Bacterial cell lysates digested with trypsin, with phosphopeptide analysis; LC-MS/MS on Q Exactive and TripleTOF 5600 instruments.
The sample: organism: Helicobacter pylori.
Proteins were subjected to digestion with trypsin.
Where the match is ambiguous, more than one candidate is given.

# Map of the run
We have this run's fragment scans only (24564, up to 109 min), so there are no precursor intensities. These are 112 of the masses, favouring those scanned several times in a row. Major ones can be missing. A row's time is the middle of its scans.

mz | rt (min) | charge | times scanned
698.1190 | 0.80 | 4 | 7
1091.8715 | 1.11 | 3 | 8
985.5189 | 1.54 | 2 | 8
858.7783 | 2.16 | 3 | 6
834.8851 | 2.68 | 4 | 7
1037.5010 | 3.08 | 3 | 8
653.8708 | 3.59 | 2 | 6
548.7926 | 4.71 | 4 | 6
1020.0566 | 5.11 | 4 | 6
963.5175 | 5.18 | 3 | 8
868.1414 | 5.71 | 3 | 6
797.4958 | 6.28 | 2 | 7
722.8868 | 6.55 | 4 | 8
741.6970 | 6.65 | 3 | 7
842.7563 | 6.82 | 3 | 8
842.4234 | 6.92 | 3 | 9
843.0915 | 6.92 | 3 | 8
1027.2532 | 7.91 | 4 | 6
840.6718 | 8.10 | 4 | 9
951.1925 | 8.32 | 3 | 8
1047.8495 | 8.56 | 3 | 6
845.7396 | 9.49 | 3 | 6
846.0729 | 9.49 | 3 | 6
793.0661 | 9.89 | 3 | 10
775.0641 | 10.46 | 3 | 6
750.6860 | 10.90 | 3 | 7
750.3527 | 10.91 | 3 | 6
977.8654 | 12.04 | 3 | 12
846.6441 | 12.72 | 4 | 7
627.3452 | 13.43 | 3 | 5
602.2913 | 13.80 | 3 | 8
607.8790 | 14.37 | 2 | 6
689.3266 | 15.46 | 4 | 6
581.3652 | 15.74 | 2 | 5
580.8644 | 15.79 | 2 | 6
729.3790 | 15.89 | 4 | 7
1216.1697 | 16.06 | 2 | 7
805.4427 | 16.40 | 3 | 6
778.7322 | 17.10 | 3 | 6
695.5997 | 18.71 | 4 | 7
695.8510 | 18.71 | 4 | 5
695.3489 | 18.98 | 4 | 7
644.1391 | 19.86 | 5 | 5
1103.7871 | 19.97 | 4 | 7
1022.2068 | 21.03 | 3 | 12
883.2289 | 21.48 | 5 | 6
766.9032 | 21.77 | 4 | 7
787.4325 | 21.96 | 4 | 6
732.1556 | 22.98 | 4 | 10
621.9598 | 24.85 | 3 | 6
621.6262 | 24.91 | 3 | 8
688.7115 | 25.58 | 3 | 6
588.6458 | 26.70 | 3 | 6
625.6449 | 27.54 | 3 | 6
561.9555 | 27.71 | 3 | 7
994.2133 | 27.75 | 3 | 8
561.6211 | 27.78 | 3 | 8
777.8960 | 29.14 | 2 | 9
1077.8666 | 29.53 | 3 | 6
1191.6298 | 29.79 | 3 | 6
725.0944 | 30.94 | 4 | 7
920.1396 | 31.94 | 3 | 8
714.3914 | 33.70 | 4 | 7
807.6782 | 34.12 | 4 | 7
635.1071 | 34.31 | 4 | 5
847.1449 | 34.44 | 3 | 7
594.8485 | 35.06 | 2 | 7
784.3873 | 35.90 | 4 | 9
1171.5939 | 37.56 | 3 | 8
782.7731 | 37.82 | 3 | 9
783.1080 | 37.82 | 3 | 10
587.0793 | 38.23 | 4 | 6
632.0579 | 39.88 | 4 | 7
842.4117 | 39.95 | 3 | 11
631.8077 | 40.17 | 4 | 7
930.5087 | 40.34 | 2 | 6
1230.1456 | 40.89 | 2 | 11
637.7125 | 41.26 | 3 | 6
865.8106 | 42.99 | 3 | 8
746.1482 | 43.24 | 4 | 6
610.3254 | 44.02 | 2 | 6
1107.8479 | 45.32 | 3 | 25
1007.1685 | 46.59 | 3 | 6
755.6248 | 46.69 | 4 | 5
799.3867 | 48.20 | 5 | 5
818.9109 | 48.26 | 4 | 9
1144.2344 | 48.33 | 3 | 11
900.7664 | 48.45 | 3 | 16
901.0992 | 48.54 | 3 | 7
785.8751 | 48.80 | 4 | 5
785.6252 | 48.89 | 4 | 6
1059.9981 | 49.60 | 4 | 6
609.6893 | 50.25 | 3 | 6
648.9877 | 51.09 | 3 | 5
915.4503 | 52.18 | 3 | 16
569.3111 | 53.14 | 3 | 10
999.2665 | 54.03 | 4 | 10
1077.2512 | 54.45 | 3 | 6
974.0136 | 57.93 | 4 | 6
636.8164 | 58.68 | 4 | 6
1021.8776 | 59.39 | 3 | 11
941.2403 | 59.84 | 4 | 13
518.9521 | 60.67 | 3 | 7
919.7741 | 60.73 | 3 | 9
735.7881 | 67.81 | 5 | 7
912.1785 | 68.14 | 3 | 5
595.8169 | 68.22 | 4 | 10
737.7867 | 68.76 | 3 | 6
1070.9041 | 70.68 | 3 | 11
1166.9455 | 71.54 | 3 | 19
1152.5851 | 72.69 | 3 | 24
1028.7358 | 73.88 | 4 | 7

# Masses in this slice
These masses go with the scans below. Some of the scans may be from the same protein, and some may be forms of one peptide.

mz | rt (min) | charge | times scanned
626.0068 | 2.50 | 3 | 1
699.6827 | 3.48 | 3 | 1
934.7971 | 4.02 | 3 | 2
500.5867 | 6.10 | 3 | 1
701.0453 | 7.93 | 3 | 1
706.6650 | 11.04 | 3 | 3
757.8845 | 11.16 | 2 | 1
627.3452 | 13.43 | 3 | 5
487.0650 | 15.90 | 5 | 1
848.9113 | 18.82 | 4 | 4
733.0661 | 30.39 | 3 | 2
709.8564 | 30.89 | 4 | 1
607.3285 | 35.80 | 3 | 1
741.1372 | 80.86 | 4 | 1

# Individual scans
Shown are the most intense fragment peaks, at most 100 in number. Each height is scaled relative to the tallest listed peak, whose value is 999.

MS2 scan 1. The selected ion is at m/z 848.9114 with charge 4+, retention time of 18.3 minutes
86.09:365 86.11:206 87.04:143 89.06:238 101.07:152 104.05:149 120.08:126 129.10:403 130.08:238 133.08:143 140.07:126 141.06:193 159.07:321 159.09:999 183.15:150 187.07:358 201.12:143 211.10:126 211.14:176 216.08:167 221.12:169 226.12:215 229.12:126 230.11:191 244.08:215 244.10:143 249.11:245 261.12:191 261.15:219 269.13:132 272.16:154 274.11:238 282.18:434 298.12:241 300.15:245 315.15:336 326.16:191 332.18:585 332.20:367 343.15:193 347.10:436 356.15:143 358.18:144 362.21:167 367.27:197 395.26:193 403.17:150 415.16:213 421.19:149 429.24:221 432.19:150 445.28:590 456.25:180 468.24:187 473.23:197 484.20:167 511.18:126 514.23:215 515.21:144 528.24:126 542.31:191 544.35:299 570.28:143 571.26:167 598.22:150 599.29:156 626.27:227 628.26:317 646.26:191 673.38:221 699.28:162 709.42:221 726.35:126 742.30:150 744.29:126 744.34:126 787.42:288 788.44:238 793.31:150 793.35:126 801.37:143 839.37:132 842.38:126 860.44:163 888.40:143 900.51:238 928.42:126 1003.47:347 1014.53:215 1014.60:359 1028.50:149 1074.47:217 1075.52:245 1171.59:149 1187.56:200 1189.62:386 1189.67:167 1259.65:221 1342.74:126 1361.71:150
Fragment assignments:
- y2, 261.15
- y4, 445.28
- y5, 544.35
- y6, 673.38
- y7, 787.42
- y8, 900.51
- y11, 1259.65
- b3, 300.15
- b7, 793.31
- b9, 1003.47
- b10, 1074.47
- b11, 1187.56
- y1-17, 130.08
- a3, 272.16
- Imm-L/I, 86.09
- Imm-Q, 101.07
- Imm-F, 120.08
Ranked matches:
1) GELC(cam)GEFPLAIWQTGSGTQTNMNLNEVIANK (fairly high)
Protein: Fumarate hydratase class II (fumC, O25883)

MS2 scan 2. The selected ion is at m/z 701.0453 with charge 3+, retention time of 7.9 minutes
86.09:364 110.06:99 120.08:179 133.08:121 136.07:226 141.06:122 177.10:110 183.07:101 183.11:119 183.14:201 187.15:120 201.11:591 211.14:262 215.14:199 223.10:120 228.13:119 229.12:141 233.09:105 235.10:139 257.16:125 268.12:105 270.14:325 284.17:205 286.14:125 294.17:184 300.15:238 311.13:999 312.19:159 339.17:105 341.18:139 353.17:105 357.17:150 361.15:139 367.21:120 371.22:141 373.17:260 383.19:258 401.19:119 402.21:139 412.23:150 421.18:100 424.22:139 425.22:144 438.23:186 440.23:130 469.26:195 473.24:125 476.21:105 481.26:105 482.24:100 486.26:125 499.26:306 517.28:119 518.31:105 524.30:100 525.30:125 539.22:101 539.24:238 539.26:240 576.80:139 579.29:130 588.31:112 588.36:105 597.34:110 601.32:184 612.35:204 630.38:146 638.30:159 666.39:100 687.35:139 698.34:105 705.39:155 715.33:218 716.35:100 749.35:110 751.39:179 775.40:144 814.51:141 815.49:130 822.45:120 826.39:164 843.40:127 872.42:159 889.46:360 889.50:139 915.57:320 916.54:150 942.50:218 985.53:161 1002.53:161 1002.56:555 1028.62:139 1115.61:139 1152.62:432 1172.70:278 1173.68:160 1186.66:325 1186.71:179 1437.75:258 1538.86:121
Fragment assignments:
- y2, 284.17
- y4, 499.26
- y5, 612.35
- y6, 775.40
- y7, 889.46
- y8, 1002.53
- y9, 1115.61
- y10, 1186.66
- b3, 300.15
- y3-18, 367.21
- y4-17, 482.24
- y7-17, 872.42
- b4-18, 383.19
- b7-17, 698.34
- Imm-L/I, 86.09
Ranked matches:
1) ADLTLNSSLAILNYLNTHK (high)
Protein: Amino acid ABC transporter substrate-binding protein (HG562_04725, A0AAE7P9K7)
Apparently also in the isolation window: DIGSLTLALEQLK, charge 2, m/z 700.90; its peaks: b4 373.17, b5 486.26, y5 630.38, y7 814.51, y9 1028.62

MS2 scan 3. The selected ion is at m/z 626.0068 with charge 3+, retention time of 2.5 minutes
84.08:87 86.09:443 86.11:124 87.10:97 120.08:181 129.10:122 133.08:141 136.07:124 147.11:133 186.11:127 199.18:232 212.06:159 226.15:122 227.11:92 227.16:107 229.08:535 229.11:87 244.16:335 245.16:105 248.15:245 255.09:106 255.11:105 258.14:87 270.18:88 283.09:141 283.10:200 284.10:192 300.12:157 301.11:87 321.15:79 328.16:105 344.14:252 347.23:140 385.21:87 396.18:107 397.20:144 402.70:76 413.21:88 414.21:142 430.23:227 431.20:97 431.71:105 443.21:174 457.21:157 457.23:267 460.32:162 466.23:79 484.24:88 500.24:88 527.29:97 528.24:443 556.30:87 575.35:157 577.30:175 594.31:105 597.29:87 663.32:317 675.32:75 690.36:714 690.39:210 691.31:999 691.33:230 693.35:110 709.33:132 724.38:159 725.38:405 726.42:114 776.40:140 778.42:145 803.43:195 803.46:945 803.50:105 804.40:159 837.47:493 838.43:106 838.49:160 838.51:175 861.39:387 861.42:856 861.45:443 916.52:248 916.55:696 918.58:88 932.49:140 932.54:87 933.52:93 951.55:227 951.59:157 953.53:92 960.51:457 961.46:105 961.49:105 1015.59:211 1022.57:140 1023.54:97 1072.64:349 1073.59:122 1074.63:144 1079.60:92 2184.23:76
Fragment assignments:
- y3, 347.23
- y4, 460.32
- y5, 575.35
- y6, 690.36
- y7, 803.46
- y8, 916.52
- y9, 1015.59
- y10, 1072.64
- b3, 457.21
- b3^2, 229.11
- b5, 691.31
- b6, 804.40
- b6^2, 402.70
- b7, 861.42
- b8, 960.51
- b9, 1073.59
- a5, 663.32
- a6, 776.40
- a8, 932.49
- internal DDLV, 443.21
- internal LIDD, 457.23
- Imm-K-17, 84.08
Ranked matches:
1) (cam)-RNEAYIGVLIDDLVTK (low)
2) RNE(cam)AYIGVLIDDLVTK (very low)
Same sequence; the site is what is uncertain.
Protein: tRNA uridine 5-carboxymethylaminomethyl modification enzyme MnmG (mnmG, A0A7K1NYV0), if the peptide is right

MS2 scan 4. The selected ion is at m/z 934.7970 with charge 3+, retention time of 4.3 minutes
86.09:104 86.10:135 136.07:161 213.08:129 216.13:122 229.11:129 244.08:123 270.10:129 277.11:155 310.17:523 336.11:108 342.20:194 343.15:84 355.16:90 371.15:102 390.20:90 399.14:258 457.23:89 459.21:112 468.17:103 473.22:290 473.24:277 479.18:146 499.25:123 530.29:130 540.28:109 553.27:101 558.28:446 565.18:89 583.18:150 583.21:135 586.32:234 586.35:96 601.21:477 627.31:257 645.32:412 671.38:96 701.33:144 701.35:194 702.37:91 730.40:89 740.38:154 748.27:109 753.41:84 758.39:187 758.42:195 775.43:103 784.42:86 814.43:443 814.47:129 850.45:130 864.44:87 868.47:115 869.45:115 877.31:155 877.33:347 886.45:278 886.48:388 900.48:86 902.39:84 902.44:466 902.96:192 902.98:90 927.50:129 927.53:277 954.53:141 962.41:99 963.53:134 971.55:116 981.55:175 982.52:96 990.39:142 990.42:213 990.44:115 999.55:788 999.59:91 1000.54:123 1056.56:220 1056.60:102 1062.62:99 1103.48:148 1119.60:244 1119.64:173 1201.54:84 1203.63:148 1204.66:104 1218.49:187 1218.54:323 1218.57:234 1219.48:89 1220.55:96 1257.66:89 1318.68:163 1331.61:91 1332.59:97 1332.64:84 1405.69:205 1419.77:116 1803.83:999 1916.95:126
Fragment assignments:
- y3, 473.24
- y4, 586.32
- y5, 701.35
- y6, 814.43
- y7, 927.53
- y8, 1056.56
- y9, 1203.63
- y10, 1318.68
- y11, 1405.69
- y15, 1803.83
- y15^2, 902.44
- y16, 1916.95
- b2, 216.13
- b5, 459.21
- b6, 558.28
- b7, 645.32
- b8, 758.39
- b9, 886.48
- b10, 999.55
- b4-17, 371.15
- b6-18, 540.28
- b7-18, 627.31
- b8-18, 740.38
- b9-18, 868.47
- b9-17, 869.45
- b10-18, 981.55
- b10-17, 982.52
- a10, 971.55
- internal FEI, 390.20
- internal ESDF, 479.18
- internal PN(deam)GESD, 601.21
- Imm-L/I, 86.10
Ranked matches:
1) SKGDAVSIQLPN(deam)GESDFEILDIYYK (fairly high)
Protein: Transcription elongation factor GreA (greA, A0AAE7DTQ2)

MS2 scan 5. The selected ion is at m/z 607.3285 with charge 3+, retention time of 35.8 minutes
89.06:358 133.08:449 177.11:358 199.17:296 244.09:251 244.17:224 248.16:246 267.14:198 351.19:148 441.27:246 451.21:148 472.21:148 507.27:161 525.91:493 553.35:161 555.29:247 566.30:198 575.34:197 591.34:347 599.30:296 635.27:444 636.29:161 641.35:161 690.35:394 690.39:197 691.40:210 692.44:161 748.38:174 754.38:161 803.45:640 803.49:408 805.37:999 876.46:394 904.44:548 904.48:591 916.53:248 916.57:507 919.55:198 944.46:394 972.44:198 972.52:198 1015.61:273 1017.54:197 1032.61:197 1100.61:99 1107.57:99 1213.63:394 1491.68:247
Fragment assignments:
- y2, 248.16
- y5, 575.34
- y7, 803.45
- y8, 916.53
- y9, 1015.61
- b4, 472.21
- b5, 635.27
- b6, 748.38
- b7, 805.37
- b8, 904.44
- b9, 1017.54
Ranked matches:
1) RN(deam)EAYIGVLIDDLVTK (fairly high)
Protein: tRNA uridine 5-carboxymethylaminomethyl modification enzyme MnmG (mnmG, A0A7K1NYV0)

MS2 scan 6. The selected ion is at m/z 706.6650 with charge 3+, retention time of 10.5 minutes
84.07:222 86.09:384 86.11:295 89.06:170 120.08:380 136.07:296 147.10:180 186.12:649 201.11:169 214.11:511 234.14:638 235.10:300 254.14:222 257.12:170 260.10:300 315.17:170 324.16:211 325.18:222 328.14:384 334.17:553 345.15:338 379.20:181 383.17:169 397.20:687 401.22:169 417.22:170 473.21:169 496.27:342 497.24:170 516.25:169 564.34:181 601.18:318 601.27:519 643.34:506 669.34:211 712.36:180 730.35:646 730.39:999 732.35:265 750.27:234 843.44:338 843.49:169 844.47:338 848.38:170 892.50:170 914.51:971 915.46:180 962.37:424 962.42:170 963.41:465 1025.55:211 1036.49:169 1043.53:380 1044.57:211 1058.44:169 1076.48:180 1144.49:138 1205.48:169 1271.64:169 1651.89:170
Fragment assignments:
- y2, 234.14
- y3, 397.20
- y4, 496.27
- y5, 643.34
- y6, 730.39
- y8, 914.51
- y9, 1043.53
- y11, 1271.64
- b3, 345.15
- b4, 473.21
- b5, 601.27
- b8, 962.37
- y3-18, 379.20
- y6-18, 712.36
- y9-18, 1025.55
- b3-17, 328.14
- b9-17, 1058.44
- a2, 186.12
- Imm-Y, 136.07
Ranked matches:
1) NVMQQMDDIEALSFVYSK (high)
Protein: Transcription termination factor Rho (rho, P56466)

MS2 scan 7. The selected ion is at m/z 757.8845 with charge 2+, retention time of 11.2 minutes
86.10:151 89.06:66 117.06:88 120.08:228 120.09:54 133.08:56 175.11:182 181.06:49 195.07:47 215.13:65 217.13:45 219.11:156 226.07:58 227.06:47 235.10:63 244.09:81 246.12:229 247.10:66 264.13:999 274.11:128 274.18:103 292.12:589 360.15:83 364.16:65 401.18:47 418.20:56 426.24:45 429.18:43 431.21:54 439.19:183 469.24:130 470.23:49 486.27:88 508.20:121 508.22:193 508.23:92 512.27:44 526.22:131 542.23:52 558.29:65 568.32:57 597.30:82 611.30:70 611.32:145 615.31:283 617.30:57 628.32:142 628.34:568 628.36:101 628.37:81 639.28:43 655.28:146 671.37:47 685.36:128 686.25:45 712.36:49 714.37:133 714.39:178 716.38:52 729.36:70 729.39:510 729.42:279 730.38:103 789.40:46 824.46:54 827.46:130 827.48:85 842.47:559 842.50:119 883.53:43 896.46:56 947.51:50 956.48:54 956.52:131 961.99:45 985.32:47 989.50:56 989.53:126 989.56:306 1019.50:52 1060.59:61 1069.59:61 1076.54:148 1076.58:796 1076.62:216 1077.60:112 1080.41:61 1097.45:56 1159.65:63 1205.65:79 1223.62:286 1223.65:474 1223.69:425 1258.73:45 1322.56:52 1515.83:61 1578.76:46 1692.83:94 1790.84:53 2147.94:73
Fragment assignments:
- y3, 418.20
- y5, 628.34
- y6, 729.39
- y7, 842.47
- y8, 989.53
- y9, 1076.58
- y10, 1223.65
- b2, 292.12
- b3, 439.19
- b4, 526.22
- y3-17, 401.18
- y5-17, 611.32
- y6-17, 712.36
- y7-18, 824.46
- y8-18^2, 486.27
- y10-18, 1205.65
- b4-18, 508.22
- b5-18, 655.28
- Imm-L/I, 86.10
Ranked matches:
1) (cam)-SFFSFLTPLNER (medium)
Protein: tRNA uridine 5-carboxymethylaminomethyl modification enzyme MnmG (mnmG, A0A7K1NYV0), if the peptide is right

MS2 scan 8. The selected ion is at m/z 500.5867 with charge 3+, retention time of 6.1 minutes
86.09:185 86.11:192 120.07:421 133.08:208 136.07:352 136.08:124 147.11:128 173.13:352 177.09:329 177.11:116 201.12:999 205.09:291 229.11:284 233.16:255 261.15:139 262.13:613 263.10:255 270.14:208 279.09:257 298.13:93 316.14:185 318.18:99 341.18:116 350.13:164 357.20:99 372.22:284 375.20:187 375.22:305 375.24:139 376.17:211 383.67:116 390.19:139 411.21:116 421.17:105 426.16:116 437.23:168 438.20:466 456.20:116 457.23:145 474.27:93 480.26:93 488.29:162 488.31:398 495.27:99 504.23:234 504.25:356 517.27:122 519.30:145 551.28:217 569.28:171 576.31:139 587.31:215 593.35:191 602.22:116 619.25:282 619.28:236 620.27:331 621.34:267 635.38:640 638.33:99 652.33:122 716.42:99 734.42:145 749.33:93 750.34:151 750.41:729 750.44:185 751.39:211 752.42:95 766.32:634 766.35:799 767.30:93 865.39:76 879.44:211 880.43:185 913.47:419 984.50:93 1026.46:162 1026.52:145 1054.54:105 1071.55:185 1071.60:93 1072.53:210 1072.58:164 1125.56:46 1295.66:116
Fragment assignments:
- y1, 147.11
- y3, 375.22
- y4, 488.31
- y5, 635.38
- y6, 750.41
- y7, 913.47
- y7^2, 457.23
- y8, 984.50
- y9, 1071.55
- b6, 587.31
- b8, 865.39
- b10, 1125.56
- b3-18, 298.13
Ranked matches:
1) DLSLSAYDFLIDK (fairly high)
Protein: Nucleotidyl transferase AbiEii/AbiGii toxin family protein (BB451_07835, A0AB73QIJ4)

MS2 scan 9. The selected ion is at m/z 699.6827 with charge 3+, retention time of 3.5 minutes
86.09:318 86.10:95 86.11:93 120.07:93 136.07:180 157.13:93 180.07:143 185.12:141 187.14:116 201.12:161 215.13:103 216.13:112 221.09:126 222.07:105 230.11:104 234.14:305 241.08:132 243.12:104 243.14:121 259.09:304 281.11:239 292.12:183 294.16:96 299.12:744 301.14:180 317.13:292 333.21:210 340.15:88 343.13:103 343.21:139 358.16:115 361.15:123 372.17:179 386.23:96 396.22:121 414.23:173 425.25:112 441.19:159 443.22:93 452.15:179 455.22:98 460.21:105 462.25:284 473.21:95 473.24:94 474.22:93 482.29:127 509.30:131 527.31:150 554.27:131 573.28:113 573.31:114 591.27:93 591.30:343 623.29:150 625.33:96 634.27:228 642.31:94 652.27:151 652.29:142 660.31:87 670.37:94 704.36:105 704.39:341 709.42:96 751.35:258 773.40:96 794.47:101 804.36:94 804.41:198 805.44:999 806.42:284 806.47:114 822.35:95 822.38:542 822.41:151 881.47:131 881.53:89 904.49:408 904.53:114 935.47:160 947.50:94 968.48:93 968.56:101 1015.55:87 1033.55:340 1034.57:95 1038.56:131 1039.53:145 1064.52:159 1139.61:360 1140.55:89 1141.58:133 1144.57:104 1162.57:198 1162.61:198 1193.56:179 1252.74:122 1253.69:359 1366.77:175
Fragment assignments:
- y3, 333.21
- y4, 462.25
- y5, 591.30
- y6, 704.39
- y7, 805.44
- y8, 904.49
- y9, 1033.55
- y10, 1162.57
- b3, 452.15
- b5, 652.27
- b6, 751.35
- b7, 822.38
- b8, 935.47
- b9, 1064.52
- b10, 1193.56
- y2-18, 216.13
- y5-18, 573.28
- y9-18, 1015.55
- y10-18, 1144.57
- b5-18, 634.27
- b7-18, 804.36
- internal C(cam)SI, 361.15
Ranked matches:
1) YQC(cam)SIVAIEEVTLEEVSK (medium)

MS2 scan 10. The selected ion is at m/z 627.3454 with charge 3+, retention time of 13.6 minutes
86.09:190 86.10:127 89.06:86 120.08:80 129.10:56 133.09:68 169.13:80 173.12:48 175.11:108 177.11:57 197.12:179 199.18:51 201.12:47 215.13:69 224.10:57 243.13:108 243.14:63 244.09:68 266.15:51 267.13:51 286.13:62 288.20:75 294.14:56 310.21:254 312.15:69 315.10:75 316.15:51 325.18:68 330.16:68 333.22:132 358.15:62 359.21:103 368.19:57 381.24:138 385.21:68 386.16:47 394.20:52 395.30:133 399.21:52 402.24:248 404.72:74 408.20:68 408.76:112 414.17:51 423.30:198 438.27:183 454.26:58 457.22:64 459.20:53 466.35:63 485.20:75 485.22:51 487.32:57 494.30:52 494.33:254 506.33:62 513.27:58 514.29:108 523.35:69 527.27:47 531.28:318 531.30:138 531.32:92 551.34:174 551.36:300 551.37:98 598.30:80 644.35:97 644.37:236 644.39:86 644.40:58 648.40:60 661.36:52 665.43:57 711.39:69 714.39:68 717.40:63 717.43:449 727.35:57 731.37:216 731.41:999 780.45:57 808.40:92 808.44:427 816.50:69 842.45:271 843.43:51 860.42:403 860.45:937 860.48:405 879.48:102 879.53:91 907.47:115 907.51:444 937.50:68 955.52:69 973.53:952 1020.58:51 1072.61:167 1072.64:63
Fragment assignments:
- y2, 288.20
- y3, 402.24
- y4, 531.28
- y4^2, 266.15
- y5, 644.37
- y6, 731.41
- y7, 860.45
- y8, 973.53
- y9, 1072.61
- y15^2, 842.45
- b4, 423.30
- b5, 494.33
- b6, 551.36
- b7, 648.40
- b8, 808.44
- b9, 907.51
- b10, 1020.58
- y4-18, 513.27
- y6-17, 714.39
- y7-17, 843.43
- y8-18, 955.52
- a4, 395.30
- internal IES, 330.16
- internal ESLE, 459.20
Ranked matches:
1) PVLIAGPC(cam)VIESLENLR (high)
Protein: 2-dehydro-3-deoxyphosphooctonate aldolase (kdsA, Q9ZN55)

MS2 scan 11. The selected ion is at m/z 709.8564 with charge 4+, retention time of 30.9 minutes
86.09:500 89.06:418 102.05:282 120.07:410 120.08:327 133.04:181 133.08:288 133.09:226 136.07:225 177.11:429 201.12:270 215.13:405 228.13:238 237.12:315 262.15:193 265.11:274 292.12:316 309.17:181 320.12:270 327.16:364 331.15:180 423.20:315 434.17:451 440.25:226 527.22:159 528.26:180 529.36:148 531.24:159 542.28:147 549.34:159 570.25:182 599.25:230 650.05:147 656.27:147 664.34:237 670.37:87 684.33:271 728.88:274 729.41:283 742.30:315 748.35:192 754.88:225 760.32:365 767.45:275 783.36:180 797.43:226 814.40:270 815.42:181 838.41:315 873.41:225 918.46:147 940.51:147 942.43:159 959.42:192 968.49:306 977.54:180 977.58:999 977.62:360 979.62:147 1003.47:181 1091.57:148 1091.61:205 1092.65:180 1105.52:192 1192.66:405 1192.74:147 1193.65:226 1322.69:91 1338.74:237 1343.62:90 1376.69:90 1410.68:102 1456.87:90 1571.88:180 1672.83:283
Fragment assignments:
- y6, 767.45
- y8, 977.58
- y9, 1091.61
- y10, 1192.66
- b2, 320.12
- b3, 434.17
- b6, 760.32
- b7, 873.41
- b6-18, 742.30
- b8-18, 942.43
- a2, 292.12
- internal PTQL, 440.25
- Imm-L/I, 86.09
- Imm-F, 120.08
Ranked matches:
1) (cam)-DFNPTQLSC(cam)FITYTNPITHQIIR (very low)
2) D(cam)FNPTQLSC(cam)FITYTNPITHQIIR (very low)
Same sequence; the site is what is uncertain.
Protein: tRNA uridine 5-carboxymethylaminomethyl modification enzyme MnmG (mnmG, A0A7K1NYV0), if the peptide is right

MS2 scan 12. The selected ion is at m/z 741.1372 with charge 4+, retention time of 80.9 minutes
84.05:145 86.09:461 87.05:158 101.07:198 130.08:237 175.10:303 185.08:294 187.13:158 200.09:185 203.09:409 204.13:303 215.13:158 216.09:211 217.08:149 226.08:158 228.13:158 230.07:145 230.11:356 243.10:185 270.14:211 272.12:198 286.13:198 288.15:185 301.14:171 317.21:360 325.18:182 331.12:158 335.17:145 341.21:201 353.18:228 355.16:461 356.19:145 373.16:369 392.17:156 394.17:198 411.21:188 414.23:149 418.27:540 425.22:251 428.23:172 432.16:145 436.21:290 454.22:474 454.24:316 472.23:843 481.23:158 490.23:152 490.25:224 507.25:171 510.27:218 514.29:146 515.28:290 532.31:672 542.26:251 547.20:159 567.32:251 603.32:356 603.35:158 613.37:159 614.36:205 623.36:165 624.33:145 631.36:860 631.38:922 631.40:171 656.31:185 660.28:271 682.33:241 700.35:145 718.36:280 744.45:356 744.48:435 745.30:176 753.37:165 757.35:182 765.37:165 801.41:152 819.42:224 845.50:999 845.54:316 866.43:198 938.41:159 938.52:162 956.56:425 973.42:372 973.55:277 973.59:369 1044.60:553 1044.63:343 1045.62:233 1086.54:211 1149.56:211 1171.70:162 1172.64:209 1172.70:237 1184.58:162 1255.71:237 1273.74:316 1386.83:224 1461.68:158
Fragment assignments: none
Ranked matches: unidentified

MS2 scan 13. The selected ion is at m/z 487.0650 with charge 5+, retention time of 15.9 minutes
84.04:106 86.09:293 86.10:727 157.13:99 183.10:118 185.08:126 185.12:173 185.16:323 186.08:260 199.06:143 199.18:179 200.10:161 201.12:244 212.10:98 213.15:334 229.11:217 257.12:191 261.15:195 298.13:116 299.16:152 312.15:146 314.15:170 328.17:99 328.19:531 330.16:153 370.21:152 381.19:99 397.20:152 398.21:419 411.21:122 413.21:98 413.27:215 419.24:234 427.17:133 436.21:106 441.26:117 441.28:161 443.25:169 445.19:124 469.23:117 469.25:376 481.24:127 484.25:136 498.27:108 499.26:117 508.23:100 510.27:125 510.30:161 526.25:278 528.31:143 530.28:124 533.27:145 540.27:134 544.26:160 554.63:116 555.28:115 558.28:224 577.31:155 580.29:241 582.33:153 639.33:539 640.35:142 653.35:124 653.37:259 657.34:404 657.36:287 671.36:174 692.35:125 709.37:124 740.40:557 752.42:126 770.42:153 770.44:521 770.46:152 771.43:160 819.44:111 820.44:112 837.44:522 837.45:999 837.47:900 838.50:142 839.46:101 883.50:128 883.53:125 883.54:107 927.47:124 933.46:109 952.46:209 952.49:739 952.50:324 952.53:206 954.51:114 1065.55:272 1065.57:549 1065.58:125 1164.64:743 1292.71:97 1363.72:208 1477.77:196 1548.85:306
Fragment assignments:
- y2, 261.15
- y3, 398.21
- y4, 469.25
- y5, 582.33
- y6, 653.37
- y7, 740.40
- y8, 837.45
- y9, 952.49
- y10, 1065.57
- y11, 1164.64
- y12, 1292.71
- y13, 1363.72
- y14, 1477.77
- y16^3, 554.63
- y18^2, 952.53
- b3, 328.19
- b4, 441.28
- b5, 528.31
- b6, 657.34
- b7, 770.44
- b8, 883.50
- y3-17, 381.19
- y8-18, 819.44
- y8-17, 820.44
- b5-18, 510.30
- b6-18, 639.33
- b7-18, 752.42
- internal NAQ, 314.15
- internal IANA, 370.21
- internal PSALAH, 577.31
- Imm-L/I, 86.10
Ranked matches:
1) IVDLSEIIANAQVIDPSALAHNK (high)
Protein: Transcription elongation factor GreA (greA, A0AAE7DTQ2)

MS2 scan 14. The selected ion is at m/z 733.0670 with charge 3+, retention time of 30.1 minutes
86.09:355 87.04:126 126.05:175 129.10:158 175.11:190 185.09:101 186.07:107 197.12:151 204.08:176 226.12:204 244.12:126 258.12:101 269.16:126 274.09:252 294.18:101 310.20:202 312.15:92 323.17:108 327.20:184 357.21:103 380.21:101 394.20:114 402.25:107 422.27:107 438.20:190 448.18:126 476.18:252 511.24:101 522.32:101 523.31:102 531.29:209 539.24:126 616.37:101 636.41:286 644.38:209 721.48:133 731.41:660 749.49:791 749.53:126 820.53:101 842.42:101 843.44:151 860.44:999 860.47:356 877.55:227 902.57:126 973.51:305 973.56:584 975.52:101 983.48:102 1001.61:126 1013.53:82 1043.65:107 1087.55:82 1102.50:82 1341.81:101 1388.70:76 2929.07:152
Fragment assignments:
- y3, 402.25
- y4, 531.29
- y5, 644.38
- y6, 731.41
- b3, 327.20
- Imm-L/I, 86.09
Ranked matches:
1) TPKSVLIAGPC(cam)VIESLENLR at M+1 (fairly high)
Protein: a variant or close relative of 2-dehydro-3-deoxyphosphooctonate aldolase (kdsA, Q9ZN55)

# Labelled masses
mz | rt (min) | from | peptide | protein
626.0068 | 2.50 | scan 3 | (cam)-RNEAYIGVLIDDLVTK (uncertain) | mnmG, if the peptide is right
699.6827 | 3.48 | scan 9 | YQC(cam)SIVAIEEVTLEEVSK (uncertain) | -
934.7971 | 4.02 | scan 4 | SKGDAVSIQLPN(deam)GESDFEILDIYYK | greA
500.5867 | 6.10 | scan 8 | DLSLSAYDFLIDK | Nucleotidyl transferase AbiEii/AbiGii toxin family protein (A0AB73QIJ4)
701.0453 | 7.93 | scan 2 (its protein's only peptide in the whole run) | ADLTLNSSLAILNYLNTHK | Amino acid ABC transporter substrate-binding protein (A0AAE7P9K7) (rests on one peptide)
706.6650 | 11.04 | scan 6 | NVMQQMDDIEALSFVYSK | rho
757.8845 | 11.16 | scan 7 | (cam)-SFFSFLTPLNER (uncertain) | mnmG, if the peptide is right
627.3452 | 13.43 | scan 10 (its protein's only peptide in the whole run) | PVLIAGPC(cam)VIESLENLR | kdsA (rests on one peptide)
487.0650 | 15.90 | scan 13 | IVDLSEIIANAQVIDPSALAHNK | greA
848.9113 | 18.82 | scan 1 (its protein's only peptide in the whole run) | GELC(cam)GEFPLAIWQTGSGTQTNMNLNEVIANK | fumC (rests on one peptide)
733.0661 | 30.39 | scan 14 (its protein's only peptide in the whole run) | TPKSVLIAGPC(cam)VIESLENLR at M+1 | a variant or close relative of kdsA (rests on one peptide)
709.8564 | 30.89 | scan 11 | (cam)-DFNPTQLSC(cam)FITYTNPITHQIIR (only a guess) | mnmG, if the peptide is right
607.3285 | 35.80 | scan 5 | RN(deam)EAYIGVLIDDLVTK | mnmG
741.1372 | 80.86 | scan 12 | unlabelled | -

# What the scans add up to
- Scans 4 and 13: 2 peptides of Transcription elongation factor GreA (greA, A0AAE7DTQ2). These scans cover residues 62-84 and 133-157 of its 164 residues.
- Scans 10 and 14: 2 peptides of 2-dehydro-3-deoxyphosphooctonate aldolase (kdsA, Q9ZN55) or of its close relatives.